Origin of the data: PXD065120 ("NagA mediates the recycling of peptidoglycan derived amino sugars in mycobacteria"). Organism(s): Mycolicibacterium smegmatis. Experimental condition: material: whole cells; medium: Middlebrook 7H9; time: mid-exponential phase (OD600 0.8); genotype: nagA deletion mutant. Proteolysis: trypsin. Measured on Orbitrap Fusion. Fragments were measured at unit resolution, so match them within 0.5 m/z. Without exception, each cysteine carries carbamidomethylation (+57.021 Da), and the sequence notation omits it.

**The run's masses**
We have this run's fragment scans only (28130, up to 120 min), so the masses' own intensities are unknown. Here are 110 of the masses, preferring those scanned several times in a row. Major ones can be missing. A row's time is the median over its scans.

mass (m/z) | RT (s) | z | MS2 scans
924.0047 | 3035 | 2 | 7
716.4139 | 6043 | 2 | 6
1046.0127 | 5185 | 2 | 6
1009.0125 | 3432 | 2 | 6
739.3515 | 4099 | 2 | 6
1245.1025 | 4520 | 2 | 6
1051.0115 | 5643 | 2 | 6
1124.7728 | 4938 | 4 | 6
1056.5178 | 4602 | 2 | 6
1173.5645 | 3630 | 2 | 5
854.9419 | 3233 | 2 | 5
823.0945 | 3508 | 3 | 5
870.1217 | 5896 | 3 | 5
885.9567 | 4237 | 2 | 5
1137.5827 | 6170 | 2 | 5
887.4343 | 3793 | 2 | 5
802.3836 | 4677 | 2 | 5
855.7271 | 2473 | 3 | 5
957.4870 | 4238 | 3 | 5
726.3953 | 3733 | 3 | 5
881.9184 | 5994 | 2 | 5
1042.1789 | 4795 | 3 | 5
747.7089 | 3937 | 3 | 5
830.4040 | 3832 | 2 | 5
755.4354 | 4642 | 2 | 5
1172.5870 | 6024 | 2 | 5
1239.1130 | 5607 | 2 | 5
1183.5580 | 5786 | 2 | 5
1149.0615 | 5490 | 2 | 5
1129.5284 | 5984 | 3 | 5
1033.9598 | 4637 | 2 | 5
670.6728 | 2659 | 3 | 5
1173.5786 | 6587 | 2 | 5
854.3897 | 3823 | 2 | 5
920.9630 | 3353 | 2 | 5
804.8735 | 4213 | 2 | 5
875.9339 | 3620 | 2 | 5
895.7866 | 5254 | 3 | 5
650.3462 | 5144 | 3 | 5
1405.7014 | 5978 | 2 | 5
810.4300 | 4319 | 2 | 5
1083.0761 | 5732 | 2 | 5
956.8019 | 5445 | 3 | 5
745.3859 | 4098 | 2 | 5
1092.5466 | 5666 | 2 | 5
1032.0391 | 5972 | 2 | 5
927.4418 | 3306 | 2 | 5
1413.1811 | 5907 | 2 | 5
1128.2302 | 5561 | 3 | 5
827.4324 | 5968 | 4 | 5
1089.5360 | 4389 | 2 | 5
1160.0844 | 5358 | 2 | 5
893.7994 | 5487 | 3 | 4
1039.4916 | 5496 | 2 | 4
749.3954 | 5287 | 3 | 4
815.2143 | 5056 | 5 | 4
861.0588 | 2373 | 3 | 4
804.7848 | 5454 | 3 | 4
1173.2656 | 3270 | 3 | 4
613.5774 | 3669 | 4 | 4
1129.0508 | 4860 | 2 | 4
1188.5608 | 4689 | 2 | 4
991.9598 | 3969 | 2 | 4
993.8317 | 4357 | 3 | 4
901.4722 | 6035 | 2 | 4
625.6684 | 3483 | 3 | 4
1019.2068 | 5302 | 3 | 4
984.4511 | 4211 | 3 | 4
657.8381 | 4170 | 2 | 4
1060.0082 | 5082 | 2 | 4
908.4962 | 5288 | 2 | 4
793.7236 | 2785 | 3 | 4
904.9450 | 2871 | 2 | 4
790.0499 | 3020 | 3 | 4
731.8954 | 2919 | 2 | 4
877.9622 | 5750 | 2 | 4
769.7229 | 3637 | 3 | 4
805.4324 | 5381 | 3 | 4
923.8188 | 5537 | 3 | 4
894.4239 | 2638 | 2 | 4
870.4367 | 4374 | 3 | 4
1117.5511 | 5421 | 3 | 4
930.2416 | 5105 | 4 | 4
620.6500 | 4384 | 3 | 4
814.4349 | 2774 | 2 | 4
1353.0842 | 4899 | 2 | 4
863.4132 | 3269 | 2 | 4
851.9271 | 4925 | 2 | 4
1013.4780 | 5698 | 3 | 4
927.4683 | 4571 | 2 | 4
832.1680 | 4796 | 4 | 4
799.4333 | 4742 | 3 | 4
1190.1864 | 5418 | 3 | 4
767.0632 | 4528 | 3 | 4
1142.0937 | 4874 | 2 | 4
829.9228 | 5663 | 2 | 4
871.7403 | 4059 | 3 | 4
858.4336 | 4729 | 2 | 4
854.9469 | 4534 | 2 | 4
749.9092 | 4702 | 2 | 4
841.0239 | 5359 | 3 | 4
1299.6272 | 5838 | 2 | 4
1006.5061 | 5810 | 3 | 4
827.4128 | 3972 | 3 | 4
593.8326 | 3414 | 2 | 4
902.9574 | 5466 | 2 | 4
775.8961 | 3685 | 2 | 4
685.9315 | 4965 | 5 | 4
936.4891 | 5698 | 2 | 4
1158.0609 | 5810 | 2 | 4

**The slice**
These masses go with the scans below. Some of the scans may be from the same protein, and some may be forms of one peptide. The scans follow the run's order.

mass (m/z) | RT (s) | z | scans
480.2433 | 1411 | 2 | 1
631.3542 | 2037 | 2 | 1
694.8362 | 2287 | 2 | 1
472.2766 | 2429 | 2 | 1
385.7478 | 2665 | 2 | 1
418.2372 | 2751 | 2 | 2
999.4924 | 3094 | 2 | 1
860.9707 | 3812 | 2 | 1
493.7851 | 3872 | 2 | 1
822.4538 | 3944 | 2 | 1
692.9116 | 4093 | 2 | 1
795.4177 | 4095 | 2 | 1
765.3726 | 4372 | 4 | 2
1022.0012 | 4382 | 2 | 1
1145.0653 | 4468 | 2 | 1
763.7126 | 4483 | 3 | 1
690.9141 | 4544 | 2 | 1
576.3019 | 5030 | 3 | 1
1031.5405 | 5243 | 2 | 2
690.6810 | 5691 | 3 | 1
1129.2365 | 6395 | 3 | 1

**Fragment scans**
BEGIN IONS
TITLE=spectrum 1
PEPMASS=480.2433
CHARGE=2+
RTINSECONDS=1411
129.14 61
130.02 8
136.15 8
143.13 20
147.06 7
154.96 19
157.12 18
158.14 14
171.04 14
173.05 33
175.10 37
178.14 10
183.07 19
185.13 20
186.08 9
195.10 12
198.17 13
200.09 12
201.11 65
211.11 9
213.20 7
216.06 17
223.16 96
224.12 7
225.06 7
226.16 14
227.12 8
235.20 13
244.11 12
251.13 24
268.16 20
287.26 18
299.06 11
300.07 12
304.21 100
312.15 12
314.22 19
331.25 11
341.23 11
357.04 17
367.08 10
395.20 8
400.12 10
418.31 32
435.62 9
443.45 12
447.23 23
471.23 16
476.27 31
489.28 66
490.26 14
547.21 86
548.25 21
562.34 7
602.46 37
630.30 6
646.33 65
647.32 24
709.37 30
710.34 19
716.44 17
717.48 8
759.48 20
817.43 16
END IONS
Sequence: EAIVAGDER
Chance of being right: 99%
Protein: 2-nitropropane dioxygenase NPD (MSMEI_5048, I7G701)
Explained peaks: 157.12 y1-18, 173.05 a2, 175.10 y1, 183.07 b2-18, 201.11 b2, 304.21 y2, 314.22 b3, 395.20 b4-18, 471.23 prec-18^2, 476.27 y4, 547.21 y5, 548.25 y5 isotope, 646.33 y6, 647.32 y6 isotope, 759.48 y7

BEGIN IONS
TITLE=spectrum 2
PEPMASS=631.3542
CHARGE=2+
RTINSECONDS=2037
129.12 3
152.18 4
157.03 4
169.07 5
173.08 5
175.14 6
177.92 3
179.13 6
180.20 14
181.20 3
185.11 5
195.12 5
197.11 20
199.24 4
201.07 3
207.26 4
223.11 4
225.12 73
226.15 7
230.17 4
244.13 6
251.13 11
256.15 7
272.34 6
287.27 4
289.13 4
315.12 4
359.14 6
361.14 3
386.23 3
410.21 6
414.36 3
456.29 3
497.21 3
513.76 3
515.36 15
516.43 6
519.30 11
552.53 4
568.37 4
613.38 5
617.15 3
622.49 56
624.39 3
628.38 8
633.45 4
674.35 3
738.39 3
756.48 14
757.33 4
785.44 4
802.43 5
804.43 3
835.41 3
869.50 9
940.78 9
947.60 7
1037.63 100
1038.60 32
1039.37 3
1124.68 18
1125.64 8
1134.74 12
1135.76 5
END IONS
Sequence: HSPALQLGVSPR
Chance of being right: 99%
Protein: ATPase family protein associated with various cellular activities (AAA) (MSMEG_6219, A0R5K0)
Explained peaks: 157.03 y1-18, 175.14 y1, 197.11 a2, 207.26 b2-18, 225.12 b2, 272.34 y2, 359.14 y3, 497.21 y5-18, 515.36 y5, 516.43 y5 isotope, 519.30 y10^2, 622.49 prec-18^2, 628.38 y6, 738.39 y7-18, 756.48 y7, 757.33 y7 isotope, 804.43 b8, 869.50 y8, 1037.63 y10, 1038.60 y10 isotope, 1124.68 y11, 1125.64 y11 isotope

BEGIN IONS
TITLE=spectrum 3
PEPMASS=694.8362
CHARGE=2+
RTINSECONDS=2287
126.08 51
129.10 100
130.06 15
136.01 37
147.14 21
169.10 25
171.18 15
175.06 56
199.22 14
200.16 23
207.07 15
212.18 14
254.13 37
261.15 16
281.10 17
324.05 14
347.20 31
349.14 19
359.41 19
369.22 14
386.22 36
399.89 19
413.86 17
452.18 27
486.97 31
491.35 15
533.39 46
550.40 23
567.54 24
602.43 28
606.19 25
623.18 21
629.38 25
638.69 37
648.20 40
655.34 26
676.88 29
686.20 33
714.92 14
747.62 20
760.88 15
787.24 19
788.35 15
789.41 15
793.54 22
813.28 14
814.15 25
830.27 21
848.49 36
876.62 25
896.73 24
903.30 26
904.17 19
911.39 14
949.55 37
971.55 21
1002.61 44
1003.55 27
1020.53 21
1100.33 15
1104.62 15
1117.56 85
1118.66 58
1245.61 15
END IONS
Sequence: [+42.0106]-TQPATTVDADTAR
Chance of being right: 99%
Protein: ATPase family protein associated with various cellular activities (AAA) (MSMEG_6219, A0R5K0)
Explained peaks: 175.06 y1, 254.13 b2-18, 347.20 y3, 369.22 b3, 533.39 y5, 648.20 y6, 686.20 prec-18^2, 747.62 y7, 848.49 y8, 949.55 y9, 1020.53 y10, 1117.56 y11, 1118.66 y11 isotope, 1245.61 y12

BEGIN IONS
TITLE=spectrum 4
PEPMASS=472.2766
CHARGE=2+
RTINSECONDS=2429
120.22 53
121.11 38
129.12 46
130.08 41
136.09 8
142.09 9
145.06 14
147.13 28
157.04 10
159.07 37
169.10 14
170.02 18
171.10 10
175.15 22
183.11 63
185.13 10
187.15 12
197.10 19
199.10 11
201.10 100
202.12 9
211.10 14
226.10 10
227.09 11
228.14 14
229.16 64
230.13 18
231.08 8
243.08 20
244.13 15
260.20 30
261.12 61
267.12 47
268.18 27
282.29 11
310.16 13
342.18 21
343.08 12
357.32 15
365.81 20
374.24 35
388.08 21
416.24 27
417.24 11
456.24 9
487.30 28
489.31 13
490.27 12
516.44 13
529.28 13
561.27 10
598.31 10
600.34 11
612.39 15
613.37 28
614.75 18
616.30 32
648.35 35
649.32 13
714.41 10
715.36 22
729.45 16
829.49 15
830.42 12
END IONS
Sequence: EVVEILNK
Chance of being right: 99%
Protein: 2-nitropropane dioxygenase NPD (MSMEI_5048, I7G701)
Explained peaks: 129.12 y1-18, 147.13 y1, 201.10 a2, 211.10 b2-18, 229.16 b2, 243.08 y2-18, 261.12 y2, 310.16 b3-18, 374.24 y3, 487.30 y4, 598.31 y5-18, 616.30 y5, 715.36 y6

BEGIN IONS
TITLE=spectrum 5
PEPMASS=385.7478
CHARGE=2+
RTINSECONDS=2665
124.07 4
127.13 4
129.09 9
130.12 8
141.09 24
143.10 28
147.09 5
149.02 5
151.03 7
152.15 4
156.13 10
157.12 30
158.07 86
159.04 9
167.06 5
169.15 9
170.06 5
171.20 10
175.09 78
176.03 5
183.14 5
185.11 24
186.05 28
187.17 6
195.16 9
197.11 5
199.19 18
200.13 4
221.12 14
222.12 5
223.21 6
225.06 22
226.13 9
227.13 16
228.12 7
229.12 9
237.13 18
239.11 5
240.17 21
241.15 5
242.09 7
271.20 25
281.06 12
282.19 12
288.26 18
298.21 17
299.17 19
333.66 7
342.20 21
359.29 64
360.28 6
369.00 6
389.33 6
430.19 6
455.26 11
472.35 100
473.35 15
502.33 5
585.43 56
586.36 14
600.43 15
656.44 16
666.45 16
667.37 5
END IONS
Sequence: NALLALR
Chance of being right: 99%
Protein: ATPase family protein associated with various cellular activities (AAA) (MSMEG_6219, A0R5K0)
Explained peaks: 157.12 y1-18, 158.07 a2, 169.15 b2-17, 175.09 y1, 186.05 b2, 271.20 a3 or y2-17, 282.19 b3-17, 288.26 y2, 299.17 b3, 342.20 y3-17, 359.29 y3, 360.28 y3 isotope, 455.26 y4-17 or a5, 472.35 y4, 473.35 y4 isotope, 585.43 y5, 586.36 y5 isotope, 656.44 y6

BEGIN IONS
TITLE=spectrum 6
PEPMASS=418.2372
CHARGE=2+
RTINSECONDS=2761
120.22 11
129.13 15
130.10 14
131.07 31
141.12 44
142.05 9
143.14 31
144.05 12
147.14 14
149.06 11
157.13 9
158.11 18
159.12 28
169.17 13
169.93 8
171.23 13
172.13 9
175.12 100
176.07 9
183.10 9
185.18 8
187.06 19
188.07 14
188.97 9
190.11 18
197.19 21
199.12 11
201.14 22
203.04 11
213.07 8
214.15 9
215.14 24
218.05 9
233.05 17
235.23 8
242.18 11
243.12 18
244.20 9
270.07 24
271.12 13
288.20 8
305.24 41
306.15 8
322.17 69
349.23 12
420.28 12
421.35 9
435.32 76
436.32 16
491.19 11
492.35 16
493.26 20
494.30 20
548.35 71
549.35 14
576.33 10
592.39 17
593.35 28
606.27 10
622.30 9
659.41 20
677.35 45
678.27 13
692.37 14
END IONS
Sequence: GTELIFR
Chance of being right: 99%
Protein: 2-nitropropane dioxygenase NPD (MSMEI_5048, I7G701)
Explained peaks: 120.22 imm. F, 131.07 a2, 141.12 b2-18, 157.13 y1-18, 158.11 y1-17, 159.12 b2, 175.12 y1, 270.07 b3-18, 288.20 b3, 322.17 y2, 435.32 y3, 436.32 y3 isotope, 548.35 y4, 549.35 y4 isotope, 659.41 y5-18, 677.35 y5, 678.27 y5 isotope

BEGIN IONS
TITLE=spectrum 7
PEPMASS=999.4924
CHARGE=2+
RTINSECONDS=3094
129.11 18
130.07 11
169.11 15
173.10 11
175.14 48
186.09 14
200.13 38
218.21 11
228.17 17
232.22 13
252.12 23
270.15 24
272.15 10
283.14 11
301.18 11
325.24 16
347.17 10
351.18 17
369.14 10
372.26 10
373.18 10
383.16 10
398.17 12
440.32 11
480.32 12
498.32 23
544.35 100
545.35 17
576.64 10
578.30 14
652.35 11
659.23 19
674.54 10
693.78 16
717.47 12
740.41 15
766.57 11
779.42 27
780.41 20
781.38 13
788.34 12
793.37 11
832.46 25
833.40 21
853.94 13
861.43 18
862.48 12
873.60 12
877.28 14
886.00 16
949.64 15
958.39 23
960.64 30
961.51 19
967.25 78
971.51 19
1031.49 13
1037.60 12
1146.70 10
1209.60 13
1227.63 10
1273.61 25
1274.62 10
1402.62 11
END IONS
Sequence: NLPATVEGANGLSDDPGTAAK
Chance of being right: 99%
Protein: EcsC protein family protein (MSMEG_5048, A0R2B0)
Explained peaks: 129.11 y1-18, 200.13 a2, 218.21 y2, 228.17 b2, 272.15 y3-17, 325.24 b3, 372.26 y4-18, 480.32 b5-17, 544.35 y6, 545.35 y6 isotope, 578.30 b6-18, 659.23 y7, 861.43 y9, 862.48 y9 isotope, 886.00 y19^2, 1031.49 y11, 1273.61 y14, 1274.62 y14 isotope, 1402.62 y15

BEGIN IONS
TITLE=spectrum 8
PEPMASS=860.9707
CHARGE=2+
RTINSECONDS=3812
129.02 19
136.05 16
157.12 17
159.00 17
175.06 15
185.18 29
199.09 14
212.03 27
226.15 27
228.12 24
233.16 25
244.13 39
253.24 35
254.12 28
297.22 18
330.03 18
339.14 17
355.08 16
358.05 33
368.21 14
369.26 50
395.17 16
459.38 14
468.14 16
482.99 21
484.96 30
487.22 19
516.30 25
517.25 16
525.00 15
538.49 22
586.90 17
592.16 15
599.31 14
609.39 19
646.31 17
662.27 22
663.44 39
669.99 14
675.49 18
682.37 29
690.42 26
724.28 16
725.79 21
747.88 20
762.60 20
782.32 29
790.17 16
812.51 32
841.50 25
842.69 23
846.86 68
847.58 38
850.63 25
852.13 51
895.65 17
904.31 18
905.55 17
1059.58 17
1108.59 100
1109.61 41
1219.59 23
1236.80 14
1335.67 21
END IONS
Sequence: NLSAVQPVAGPAELAAGR
Chance of being right: 90%
Protein: ATPase family protein associated with various cellular activities (AAA) (MSMEG_6219, A0R5K0)
Explained peaks: 157.12 y1-18, 175.06 y1, 228.12 b2, 297.22 b3-18, 368.21 b4-18, 369.26 b4-17, 468.14 b5-17, 487.22 y5, 599.31 y6-17, 682.37 a7, 841.50 y9, 852.13 prec-18^2, 1108.59 y12, 1109.61 y12 isotope, 1219.59 y13-17, 1236.80 y13, 1335.67 y14

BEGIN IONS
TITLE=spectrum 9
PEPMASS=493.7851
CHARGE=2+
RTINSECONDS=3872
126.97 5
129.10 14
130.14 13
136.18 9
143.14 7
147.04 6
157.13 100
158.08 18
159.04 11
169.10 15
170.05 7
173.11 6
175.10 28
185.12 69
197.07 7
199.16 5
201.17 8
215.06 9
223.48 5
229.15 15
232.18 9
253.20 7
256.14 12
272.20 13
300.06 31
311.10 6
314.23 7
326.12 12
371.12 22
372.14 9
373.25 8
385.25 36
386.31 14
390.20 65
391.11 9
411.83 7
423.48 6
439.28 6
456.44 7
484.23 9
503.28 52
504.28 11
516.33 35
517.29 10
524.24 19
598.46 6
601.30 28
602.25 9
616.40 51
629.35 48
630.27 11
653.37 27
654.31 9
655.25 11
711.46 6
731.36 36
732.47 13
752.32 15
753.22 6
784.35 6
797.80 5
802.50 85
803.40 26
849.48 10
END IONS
Sequence: ALADLLGTGR
Chance of being right: 99%
Protein: EcsC protein family protein (MSMEG_5048, A0R2B0)
Explained peaks: 157.13 a2, 175.10 y1, 185.12 b2, 215.06 y2-17, 232.18 y2, 256.14 b3, 371.12 b4, 390.20 y4, 391.11 y4 isotope, 484.23 b5, 503.28 y5, 504.28 y5 isotope, 598.46 y6-18, 616.40 y6, 731.36 y7, 732.47 y7 isotope, 802.50 y8, 803.40 y8 isotope

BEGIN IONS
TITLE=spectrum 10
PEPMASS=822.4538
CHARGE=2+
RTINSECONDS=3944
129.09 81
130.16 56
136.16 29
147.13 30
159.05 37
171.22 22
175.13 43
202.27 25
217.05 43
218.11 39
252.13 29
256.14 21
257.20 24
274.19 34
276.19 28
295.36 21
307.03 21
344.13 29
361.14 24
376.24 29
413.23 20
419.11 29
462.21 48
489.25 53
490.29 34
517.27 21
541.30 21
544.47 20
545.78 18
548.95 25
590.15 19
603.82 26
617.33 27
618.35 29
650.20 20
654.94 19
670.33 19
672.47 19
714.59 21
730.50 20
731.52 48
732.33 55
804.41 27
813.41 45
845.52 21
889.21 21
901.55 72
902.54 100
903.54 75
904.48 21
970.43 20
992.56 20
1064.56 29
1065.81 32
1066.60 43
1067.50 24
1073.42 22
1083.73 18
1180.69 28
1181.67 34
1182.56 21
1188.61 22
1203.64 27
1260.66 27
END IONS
Sequence: KALAGTEVAELVWEK
Chance of being right: 99%
Protein: tRNA (guanine-N(7)-)-methyltransferase (trmB, I7G1F8)
Explained peaks: 129.09 y1-18, 147.13 y1, 159.05 imm. W, 276.19 y2, 295.36 b3-18, 413.23 a5, 462.21 y3, 813.41 prec-18^2, 970.43 b10, 1083.73 b11, 1203.64 y10, 1260.66 y11

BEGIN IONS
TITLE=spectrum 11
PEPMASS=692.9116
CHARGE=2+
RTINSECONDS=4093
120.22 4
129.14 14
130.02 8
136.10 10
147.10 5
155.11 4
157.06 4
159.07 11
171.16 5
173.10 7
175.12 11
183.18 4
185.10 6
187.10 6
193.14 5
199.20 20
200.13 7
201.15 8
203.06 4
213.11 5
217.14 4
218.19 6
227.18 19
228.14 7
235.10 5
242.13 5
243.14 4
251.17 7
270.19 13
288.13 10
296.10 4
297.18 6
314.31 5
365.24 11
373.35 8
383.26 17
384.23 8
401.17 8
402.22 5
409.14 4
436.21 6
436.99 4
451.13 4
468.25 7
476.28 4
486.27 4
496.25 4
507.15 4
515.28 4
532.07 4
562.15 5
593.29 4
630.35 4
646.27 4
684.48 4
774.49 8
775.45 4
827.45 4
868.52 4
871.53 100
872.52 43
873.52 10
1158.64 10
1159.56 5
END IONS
Sequence: VLTSLAEQGLVVR
Chance of being right: 99%
Protein: MarR-family transcriptional regulator (MSMEI_5538, I7FSZ4)
Explained peaks: 157.06 y1-18, 175.12 y1, 185.10 a2, 213.11 b2, 296.10 b3-18, 314.31 b3, 383.26 b4-18, 401.17 b4, 468.25 y4-18, 496.25 b5-18, 871.53 y8, 872.52 y8 isotope

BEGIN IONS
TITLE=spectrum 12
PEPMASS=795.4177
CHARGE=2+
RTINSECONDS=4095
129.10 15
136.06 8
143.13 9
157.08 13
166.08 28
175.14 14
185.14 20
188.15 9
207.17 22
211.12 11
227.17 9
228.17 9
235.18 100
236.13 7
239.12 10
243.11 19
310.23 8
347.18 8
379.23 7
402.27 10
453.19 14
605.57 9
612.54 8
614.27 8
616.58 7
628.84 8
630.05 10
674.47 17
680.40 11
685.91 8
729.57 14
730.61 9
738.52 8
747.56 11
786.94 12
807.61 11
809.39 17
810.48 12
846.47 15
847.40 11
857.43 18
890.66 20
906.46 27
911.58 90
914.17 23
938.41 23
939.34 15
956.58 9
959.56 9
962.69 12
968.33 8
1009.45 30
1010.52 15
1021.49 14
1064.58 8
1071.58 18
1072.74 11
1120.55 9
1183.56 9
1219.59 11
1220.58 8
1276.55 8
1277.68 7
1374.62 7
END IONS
Sequence: GGQFEDVKDLVAGVR
Chance of being right: 99%
Protein: 2-nitropropane dioxygenase NPD (MSMEI_5048, I7G701)
Explained peaks: 157.08 y1-18, 175.14 y1, 243.11 b3, 402.27 y4, 614.27 y6, 674.47 y12^2, 729.57 y7 or y13-18^2, 738.52 y13^2, 857.43 y8, 956.58 y9, 1071.58 y10, 1072.74 y10 isotope

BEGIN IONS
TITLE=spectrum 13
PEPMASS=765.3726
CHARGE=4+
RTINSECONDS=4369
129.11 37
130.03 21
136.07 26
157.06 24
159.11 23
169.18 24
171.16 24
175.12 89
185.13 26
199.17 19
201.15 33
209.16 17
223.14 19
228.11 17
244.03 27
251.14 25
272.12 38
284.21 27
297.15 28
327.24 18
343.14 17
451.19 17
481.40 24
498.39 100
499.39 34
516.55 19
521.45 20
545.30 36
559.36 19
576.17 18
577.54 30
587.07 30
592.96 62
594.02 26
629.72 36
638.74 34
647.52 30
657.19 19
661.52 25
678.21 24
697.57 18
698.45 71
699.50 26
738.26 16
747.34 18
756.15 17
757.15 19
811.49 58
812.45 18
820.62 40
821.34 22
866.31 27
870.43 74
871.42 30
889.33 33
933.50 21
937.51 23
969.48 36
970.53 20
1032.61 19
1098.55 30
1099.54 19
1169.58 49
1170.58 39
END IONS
Sequence: EGGVLHAATDHMGYAEHIAEVGDAEPLLR
Chance of being right: 99%
Protein: tRNA (guanine-N(7)-)-methyltransferase (trmB, I7G1F8)
Explained peaks: 136.07 imm. Y, 157.06 y1-18, 159.11 a2, 175.12 y1, 201.15 y3^2, 244.03 b3, 297.15 b6^2, 343.14 b4, 498.39 y4, 499.39 y4 isotope, 592.96 b17^3, 638.74 b13^2, 698.45 y6, 699.50 y6 isotope, 756.15 b15^2, 811.49 b24^3 or b16-18^2, 820.62 b16^2, 870.43 y8, 871.42 y8 isotope, 889.33 b17^2, 969.48 y9, 970.53 y9 isotope, 1098.55 y10, 1099.54 y10 isotope, 1169.58 y11, 1170.58 y11 isotope

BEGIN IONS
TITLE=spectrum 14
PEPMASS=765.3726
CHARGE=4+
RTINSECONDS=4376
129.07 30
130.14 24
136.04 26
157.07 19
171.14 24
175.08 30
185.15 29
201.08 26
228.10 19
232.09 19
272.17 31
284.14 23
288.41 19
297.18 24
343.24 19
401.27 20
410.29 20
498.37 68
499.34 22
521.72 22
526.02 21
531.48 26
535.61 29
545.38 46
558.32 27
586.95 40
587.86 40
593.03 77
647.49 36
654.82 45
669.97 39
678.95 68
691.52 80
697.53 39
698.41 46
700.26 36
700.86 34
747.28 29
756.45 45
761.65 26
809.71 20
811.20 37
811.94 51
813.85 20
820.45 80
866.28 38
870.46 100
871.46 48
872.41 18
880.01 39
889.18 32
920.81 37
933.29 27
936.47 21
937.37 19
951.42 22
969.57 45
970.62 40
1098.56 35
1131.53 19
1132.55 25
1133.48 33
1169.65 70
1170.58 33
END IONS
Same precursor as scan 13 and at about the same time. The peaks in common include that scan's y1, y3^2, y4, y6, y8, y9, y10 and y11.
Sequence: EGGVLHAATDHMGYAEHIAEVGDAEPLLR
Chance of being right: 99%
Protein: tRNA (guanine-N(7)-)-methyltransferase (trmB, I7G1F8)
Explained peaks: 136.04 imm. Y, 157.07 y1-18, 175.08 y1, 201.08 y3^2, 297.18 b6^2, 343.24 b4, 401.27 y3, 498.37 y4, 499.34 y4 isotope, 593.03 b17^3, 698.41 y6, 820.45 b16^2, 870.46 y8, 871.46 y8 isotope, 889.18 b17^2, 920.81 y17^2, 936.47 b18-18^2, 951.42 b10, 969.57 y9, 1098.56 y10, 1169.65 y11, 1170.58 y11 isotope

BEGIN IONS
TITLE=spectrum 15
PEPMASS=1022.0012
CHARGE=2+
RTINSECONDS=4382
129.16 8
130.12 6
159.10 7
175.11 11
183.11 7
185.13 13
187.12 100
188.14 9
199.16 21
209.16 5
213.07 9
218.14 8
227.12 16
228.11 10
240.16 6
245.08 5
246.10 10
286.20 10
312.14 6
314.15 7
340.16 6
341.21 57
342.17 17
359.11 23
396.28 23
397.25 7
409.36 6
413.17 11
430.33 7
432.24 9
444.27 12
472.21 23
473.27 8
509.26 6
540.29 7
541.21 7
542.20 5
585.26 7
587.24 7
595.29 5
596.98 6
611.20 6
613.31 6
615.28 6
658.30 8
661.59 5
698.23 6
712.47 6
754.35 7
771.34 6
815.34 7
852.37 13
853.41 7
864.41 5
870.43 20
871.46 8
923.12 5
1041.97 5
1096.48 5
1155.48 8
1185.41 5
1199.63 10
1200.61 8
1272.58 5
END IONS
Sequence: LLNMISADEPDAEKETVPA
Chance of being right: 90%
Protein: 2-nitropropane dioxygenase NPD (MSMEI_5048, I7G701)
Explained peaks: 187.12 y2, 199.16 a2, 209.16 b2-18, 227.12 b2, 286.20 y3, 341.21 b3, 444.27 a4, 472.21 b4, 473.27 b4 isotope, 585.26 b5, 852.37 y16^2, 1199.63 b11, 1200.61 b11 isotope

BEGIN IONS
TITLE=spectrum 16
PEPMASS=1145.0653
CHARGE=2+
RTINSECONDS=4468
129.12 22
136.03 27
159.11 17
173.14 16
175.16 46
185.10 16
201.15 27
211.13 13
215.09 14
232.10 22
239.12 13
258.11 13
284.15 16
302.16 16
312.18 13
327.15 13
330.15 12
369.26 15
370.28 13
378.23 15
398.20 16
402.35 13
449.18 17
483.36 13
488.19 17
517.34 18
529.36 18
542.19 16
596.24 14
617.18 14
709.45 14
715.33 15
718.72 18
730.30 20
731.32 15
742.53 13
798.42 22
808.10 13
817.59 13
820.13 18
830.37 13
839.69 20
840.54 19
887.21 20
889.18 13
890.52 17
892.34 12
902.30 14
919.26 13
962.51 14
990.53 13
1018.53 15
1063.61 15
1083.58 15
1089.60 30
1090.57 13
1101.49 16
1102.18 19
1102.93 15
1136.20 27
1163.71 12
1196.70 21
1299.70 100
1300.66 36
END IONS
Sequence: FTEAFGVTHPIAQGGMQWVGR
Chance of being right: 99%
Protein: 2-nitropropane dioxygenase NPD (MSMEI_5048, I7G701)
Explained peaks: 159.11 imm. W, 175.16 y1, 232.10 y2, 378.23 b3, 449.18 b4, 517.34 y4, 596.24 b5, 890.52 y8, 962.51 a9, 990.53 b9, 1018.53 y9, 1089.60 y10, 1090.57 y10 isotope, 1136.20 prec-18^2, 1299.70 y12, 1300.66 y12 isotope

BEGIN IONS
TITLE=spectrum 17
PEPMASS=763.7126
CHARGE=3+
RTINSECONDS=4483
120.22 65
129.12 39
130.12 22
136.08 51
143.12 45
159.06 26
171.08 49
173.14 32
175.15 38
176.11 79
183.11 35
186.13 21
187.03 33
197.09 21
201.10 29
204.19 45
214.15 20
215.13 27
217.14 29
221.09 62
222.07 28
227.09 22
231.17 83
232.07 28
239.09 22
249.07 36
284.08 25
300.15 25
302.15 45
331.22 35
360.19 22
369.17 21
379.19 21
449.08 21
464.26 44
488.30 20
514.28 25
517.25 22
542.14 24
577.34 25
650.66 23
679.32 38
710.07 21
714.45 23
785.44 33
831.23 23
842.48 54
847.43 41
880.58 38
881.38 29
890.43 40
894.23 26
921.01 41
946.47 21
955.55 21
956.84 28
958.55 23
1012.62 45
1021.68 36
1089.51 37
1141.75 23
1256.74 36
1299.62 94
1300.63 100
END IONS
Same neutral mass as scan 16, at another charge and at about the same time. Shared peaks include scan 16's b4, y1, y4, y8, y10 and y12.
Sequence: FTEAFGVTHPIAQGGMQWVGR
Chance of being right: 99%
Protein: 2-nitropropane dioxygenase NPD (MSMEI_5048, I7G701)
Explained peaks: 159.06 imm. W, 175.15 y1, 214.15 y2-18, 215.13 y2-17, 221.09 a2, 249.07 b2, 331.22 y3, 360.19 b3-18, 449.08 b4, 517.25 y4, 650.66 y12^2, 847.43 y16^2, 890.43 y8, 921.01 y17^2, 956.84 y18^2, 1089.51 y10, 1299.62 y12

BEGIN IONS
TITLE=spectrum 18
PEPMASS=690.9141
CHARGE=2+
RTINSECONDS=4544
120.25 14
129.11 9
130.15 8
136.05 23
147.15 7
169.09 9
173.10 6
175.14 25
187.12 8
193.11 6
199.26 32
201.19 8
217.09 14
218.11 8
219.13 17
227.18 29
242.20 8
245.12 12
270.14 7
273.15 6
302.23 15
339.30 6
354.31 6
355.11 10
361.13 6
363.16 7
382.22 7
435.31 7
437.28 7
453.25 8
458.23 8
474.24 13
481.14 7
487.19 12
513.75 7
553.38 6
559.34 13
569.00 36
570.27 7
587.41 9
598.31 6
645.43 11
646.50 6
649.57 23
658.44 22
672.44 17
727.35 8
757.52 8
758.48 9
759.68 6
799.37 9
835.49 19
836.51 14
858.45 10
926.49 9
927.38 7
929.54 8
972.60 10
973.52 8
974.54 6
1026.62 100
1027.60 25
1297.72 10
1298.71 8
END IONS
Sequence: LLQPATVALIADR
Chance of being right: 99%
Protein: tRNA (guanine-N(7)-)-methyltransferase (trmB, I7G1F8)
Explained peaks: 175.14 y1, 199.26 a2, 227.18 b2, 273.15 y2-17, 355.11 b3, 361.13 y3, 435.31 b4-17, 474.24 y4, 513.75 y10^2, 569.00 y11-18^2, 570.27 y5-17, 587.41 y5, 658.44 y6, 757.52 y7, 858.45 y8, 929.54 y9, 1026.62 y10, 1027.60 y10 isotope

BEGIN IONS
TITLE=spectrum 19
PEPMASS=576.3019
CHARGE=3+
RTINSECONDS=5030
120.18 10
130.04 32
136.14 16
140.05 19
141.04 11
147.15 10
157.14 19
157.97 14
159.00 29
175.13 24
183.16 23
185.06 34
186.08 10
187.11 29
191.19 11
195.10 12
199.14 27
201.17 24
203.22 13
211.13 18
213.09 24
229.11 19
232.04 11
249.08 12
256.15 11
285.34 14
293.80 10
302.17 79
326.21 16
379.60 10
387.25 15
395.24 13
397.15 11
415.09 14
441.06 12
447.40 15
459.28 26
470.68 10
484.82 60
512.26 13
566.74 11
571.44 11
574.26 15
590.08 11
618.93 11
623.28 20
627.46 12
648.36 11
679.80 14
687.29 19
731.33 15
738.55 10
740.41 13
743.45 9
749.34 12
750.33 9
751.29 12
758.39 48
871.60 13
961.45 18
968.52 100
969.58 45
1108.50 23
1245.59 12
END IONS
Sequence: ILAAIHFDDLQWER
Chance of being right: 99%
Protein: Short-chain dehydrogenase/reductase SDR (MSMEI_0857, I7FX58)
Explained peaks: 120.18 imm. F, 157.14 y1-18, 159.00 imm. W, 175.13 y1, 185.06 b4^2, 199.14 a2, 623.28 y9^2, 679.80 y10^2, 731.33 y5, 751.29 y12^2, 961.45 y7, 1108.50 y8, 1245.59 y9

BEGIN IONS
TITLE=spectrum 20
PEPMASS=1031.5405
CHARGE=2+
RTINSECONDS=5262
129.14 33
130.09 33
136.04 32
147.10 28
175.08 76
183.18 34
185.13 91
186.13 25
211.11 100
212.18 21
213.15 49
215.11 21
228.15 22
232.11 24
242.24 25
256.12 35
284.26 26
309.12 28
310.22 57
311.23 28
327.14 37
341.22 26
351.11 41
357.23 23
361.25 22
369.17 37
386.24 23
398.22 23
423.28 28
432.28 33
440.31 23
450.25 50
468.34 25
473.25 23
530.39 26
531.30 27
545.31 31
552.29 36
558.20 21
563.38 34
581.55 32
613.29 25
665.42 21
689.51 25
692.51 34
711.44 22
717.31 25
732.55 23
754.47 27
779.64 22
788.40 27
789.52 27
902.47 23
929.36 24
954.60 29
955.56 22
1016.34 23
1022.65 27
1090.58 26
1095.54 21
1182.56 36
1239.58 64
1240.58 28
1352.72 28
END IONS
Sequence: SAPLVLEIGSGTGTSTLEMAK
Chance of being right: 99%
Protein: tRNA (guanine-N(7)-)-methyltransferase (trmB, I7G1F8)
Explained peaks: 129.14 y1-18, 147.10 y1, 228.15 a3, 256.12 b3, 341.22 a4, 351.11 b4-18, 369.17 b4, 440.31 a5, 450.25 b5-18, 468.34 b5, 563.38 b6-18, 581.55 b6, 692.51 y6 or b7-18, 1022.65 prec-18^2, 1095.54 y11, 1182.56 y12, 1239.58 y13, 1240.58 y13 isotope, 1352.72 y14 or b15-18

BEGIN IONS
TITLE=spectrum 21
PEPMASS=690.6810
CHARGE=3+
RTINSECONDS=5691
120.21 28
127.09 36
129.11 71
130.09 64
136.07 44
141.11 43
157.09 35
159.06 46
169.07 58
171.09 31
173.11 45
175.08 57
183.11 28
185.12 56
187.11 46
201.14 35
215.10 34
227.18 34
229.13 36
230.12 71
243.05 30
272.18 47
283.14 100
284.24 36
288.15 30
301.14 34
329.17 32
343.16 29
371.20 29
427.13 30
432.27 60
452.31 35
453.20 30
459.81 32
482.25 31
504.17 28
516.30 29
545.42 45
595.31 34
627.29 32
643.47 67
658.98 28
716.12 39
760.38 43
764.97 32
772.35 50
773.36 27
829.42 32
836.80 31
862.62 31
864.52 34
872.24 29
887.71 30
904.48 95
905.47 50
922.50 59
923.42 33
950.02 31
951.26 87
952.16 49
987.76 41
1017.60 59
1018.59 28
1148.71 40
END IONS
Sequence: GDGVDVLEHMIGSNTLTGVR
Chance of being right: 99%
Protein: tRNA (guanine-N(7)-)-methyltransferase (trmB, I7G1F8)
Explained peaks: 173.11 b2, 175.08 y1, 230.12 b3, 329.17 b4, 432.27 y4, 504.17 y14-18^3, 545.42 y5, 643.47 y12^2, 760.38 y7, 904.48 y9, 905.47 y9 isotope, 922.50 b9, 923.42 b9 isotope, 1017.60 y10, 1018.59 y10 isotope, 1148.71 y11

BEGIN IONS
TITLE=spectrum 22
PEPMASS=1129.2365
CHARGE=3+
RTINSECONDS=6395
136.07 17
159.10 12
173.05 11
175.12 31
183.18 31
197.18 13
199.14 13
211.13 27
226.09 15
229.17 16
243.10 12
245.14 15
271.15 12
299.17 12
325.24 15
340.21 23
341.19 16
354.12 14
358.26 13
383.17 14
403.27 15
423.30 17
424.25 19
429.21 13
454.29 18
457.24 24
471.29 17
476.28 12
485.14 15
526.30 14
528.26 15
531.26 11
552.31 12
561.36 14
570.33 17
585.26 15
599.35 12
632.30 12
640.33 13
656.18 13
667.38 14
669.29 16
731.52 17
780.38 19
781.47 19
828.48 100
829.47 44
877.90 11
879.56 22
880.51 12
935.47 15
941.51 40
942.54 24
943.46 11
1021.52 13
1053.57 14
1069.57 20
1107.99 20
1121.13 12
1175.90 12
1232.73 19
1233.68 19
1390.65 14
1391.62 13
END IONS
Sequence: PLPDPFIVAATQNPIEYEGTYQLPEAQLDR
Chance of being right: 98%
Protein: ATPase family protein associated with various cellular activities (AAA) (MSMEG_6219, A0R5K0)
Explained peaks: 136.07 imm. Y, 175.12 y1, 183.18 a2, 211.13 b2, 403.27 y3, 423.30 b4, 471.29 y8^2, 531.26 y4, 667.38 b6, 731.52 y6 or b14^2, 780.38 b7, 828.48 y7, 829.47 y7 isotope, 879.56 b8, 880.51 b8 isotope, 941.51 y8, 942.54 y8 isotope, 1021.52 b10, 1069.57 y9, 1232.73 y10 or b12-18, 1390.65 y12, 1391.62 y12 isotope

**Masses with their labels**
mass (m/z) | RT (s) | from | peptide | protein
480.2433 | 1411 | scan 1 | EAIVAGDER | 2-nitropropane dioxygenase NPD (I7G701)
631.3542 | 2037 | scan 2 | HSPALQLGVSPR | ATPase family protein associated with various cellular activities (AAA) (A0R5K0)
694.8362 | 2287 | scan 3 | [+42.0106]-TQPATTVDADTAR | ATPase family protein associated with various cellular activities (AAA) (A0R5K0)
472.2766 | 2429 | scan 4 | EVVEILNK | 2-nitropropane dioxygenase NPD (I7G701)
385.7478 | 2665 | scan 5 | NALLALR | ATPase family protein associated with various cellular activities (AAA) (A0R5K0)
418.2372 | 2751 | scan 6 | GTELIFR | 2-nitropropane dioxygenase NPD (I7G701)
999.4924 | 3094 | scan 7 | NLPATVEGANGLSDDPGTAAK | EcsC protein family protein (A0R2B0)
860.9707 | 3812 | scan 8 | NLSAVQPVAGPAELAAGR | ATPase family protein associated with various cellular activities (AAA) (A0R5K0)
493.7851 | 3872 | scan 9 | ALADLLGTGR | EcsC protein family protein (A0R2B0)
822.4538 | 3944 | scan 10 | KALAGTEVAELVWEK | trmB
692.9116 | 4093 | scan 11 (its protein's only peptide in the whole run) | VLTSLAEQGLVVR | MarR-family transcriptional regulator (I7FSZ4) (rests on one peptide)
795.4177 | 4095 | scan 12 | GGQFEDVKDLVAGVR | 2-nitropropane dioxygenase NPD (I7G701)
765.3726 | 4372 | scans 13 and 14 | EGGVLHAATDHMGYAEHIAEVGDAEPLLR | trmB
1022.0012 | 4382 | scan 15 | LLNMISADEPDAEKETVPA | 2-nitropropane dioxygenase NPD (I7G701)
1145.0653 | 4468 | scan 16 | FTEAFGVTHPIAQGGMQWVGR | 2-nitropropane dioxygenase NPD (I7G701)
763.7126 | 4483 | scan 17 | FTEAFGVTHPIAQGGMQWVGR | 2-nitropropane dioxygenase NPD (I7G701)
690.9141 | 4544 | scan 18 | LLQPATVALIADR | trmB
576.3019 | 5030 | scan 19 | ILAAIHFDDLQWER | Short-chain dehydrogenase/reductase SDR (I7FX58)
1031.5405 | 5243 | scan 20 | SAPLVLEIGSGTGTSTLEMAK | trmB
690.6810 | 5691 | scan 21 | GDGVDVLEHMIGSNTLTGVR | trmB
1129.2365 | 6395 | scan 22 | PLPDPFIVAATQNPIEYEGTYQLPEAQLDR | ATPase family protein associated with various cellular activities (AAA) (A0R5K0)

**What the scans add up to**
- Scans 1, 4, 6, 12, 15, 16 and 17: 6 peptides of 2-nitropropane dioxygenase NPD (MSMEI_5048, I7G701). These scans cover residues 7-27, 217-232, 248-270 and 319-337 of its 337 residues.
- Scans 2, 3, 5, 8 and 22: 5 peptides of ATPase family protein associated with various cellular activities (AAA) (MSMEG_6219, A0R5K0). These scans cover residues 2-21, 145-174, 204-221 and 246-257 of its 323 residues.
- Scans 7 and 9: 2 peptides of EcsC protein family protein (MSMEG_5048, A0R2B0). These scans cover residues 10-30 and 151-160 of its 253 residues.
- Scans 10, 13, 14, 18, 20 and 21: 5 peptides of tRNA (guanine-N(7)-)-methyltransferase (trmB, I7G1F8). These scans cover residues 85-105, 142-161, 178-190, 193-221 and 243-257 of its 259 residues.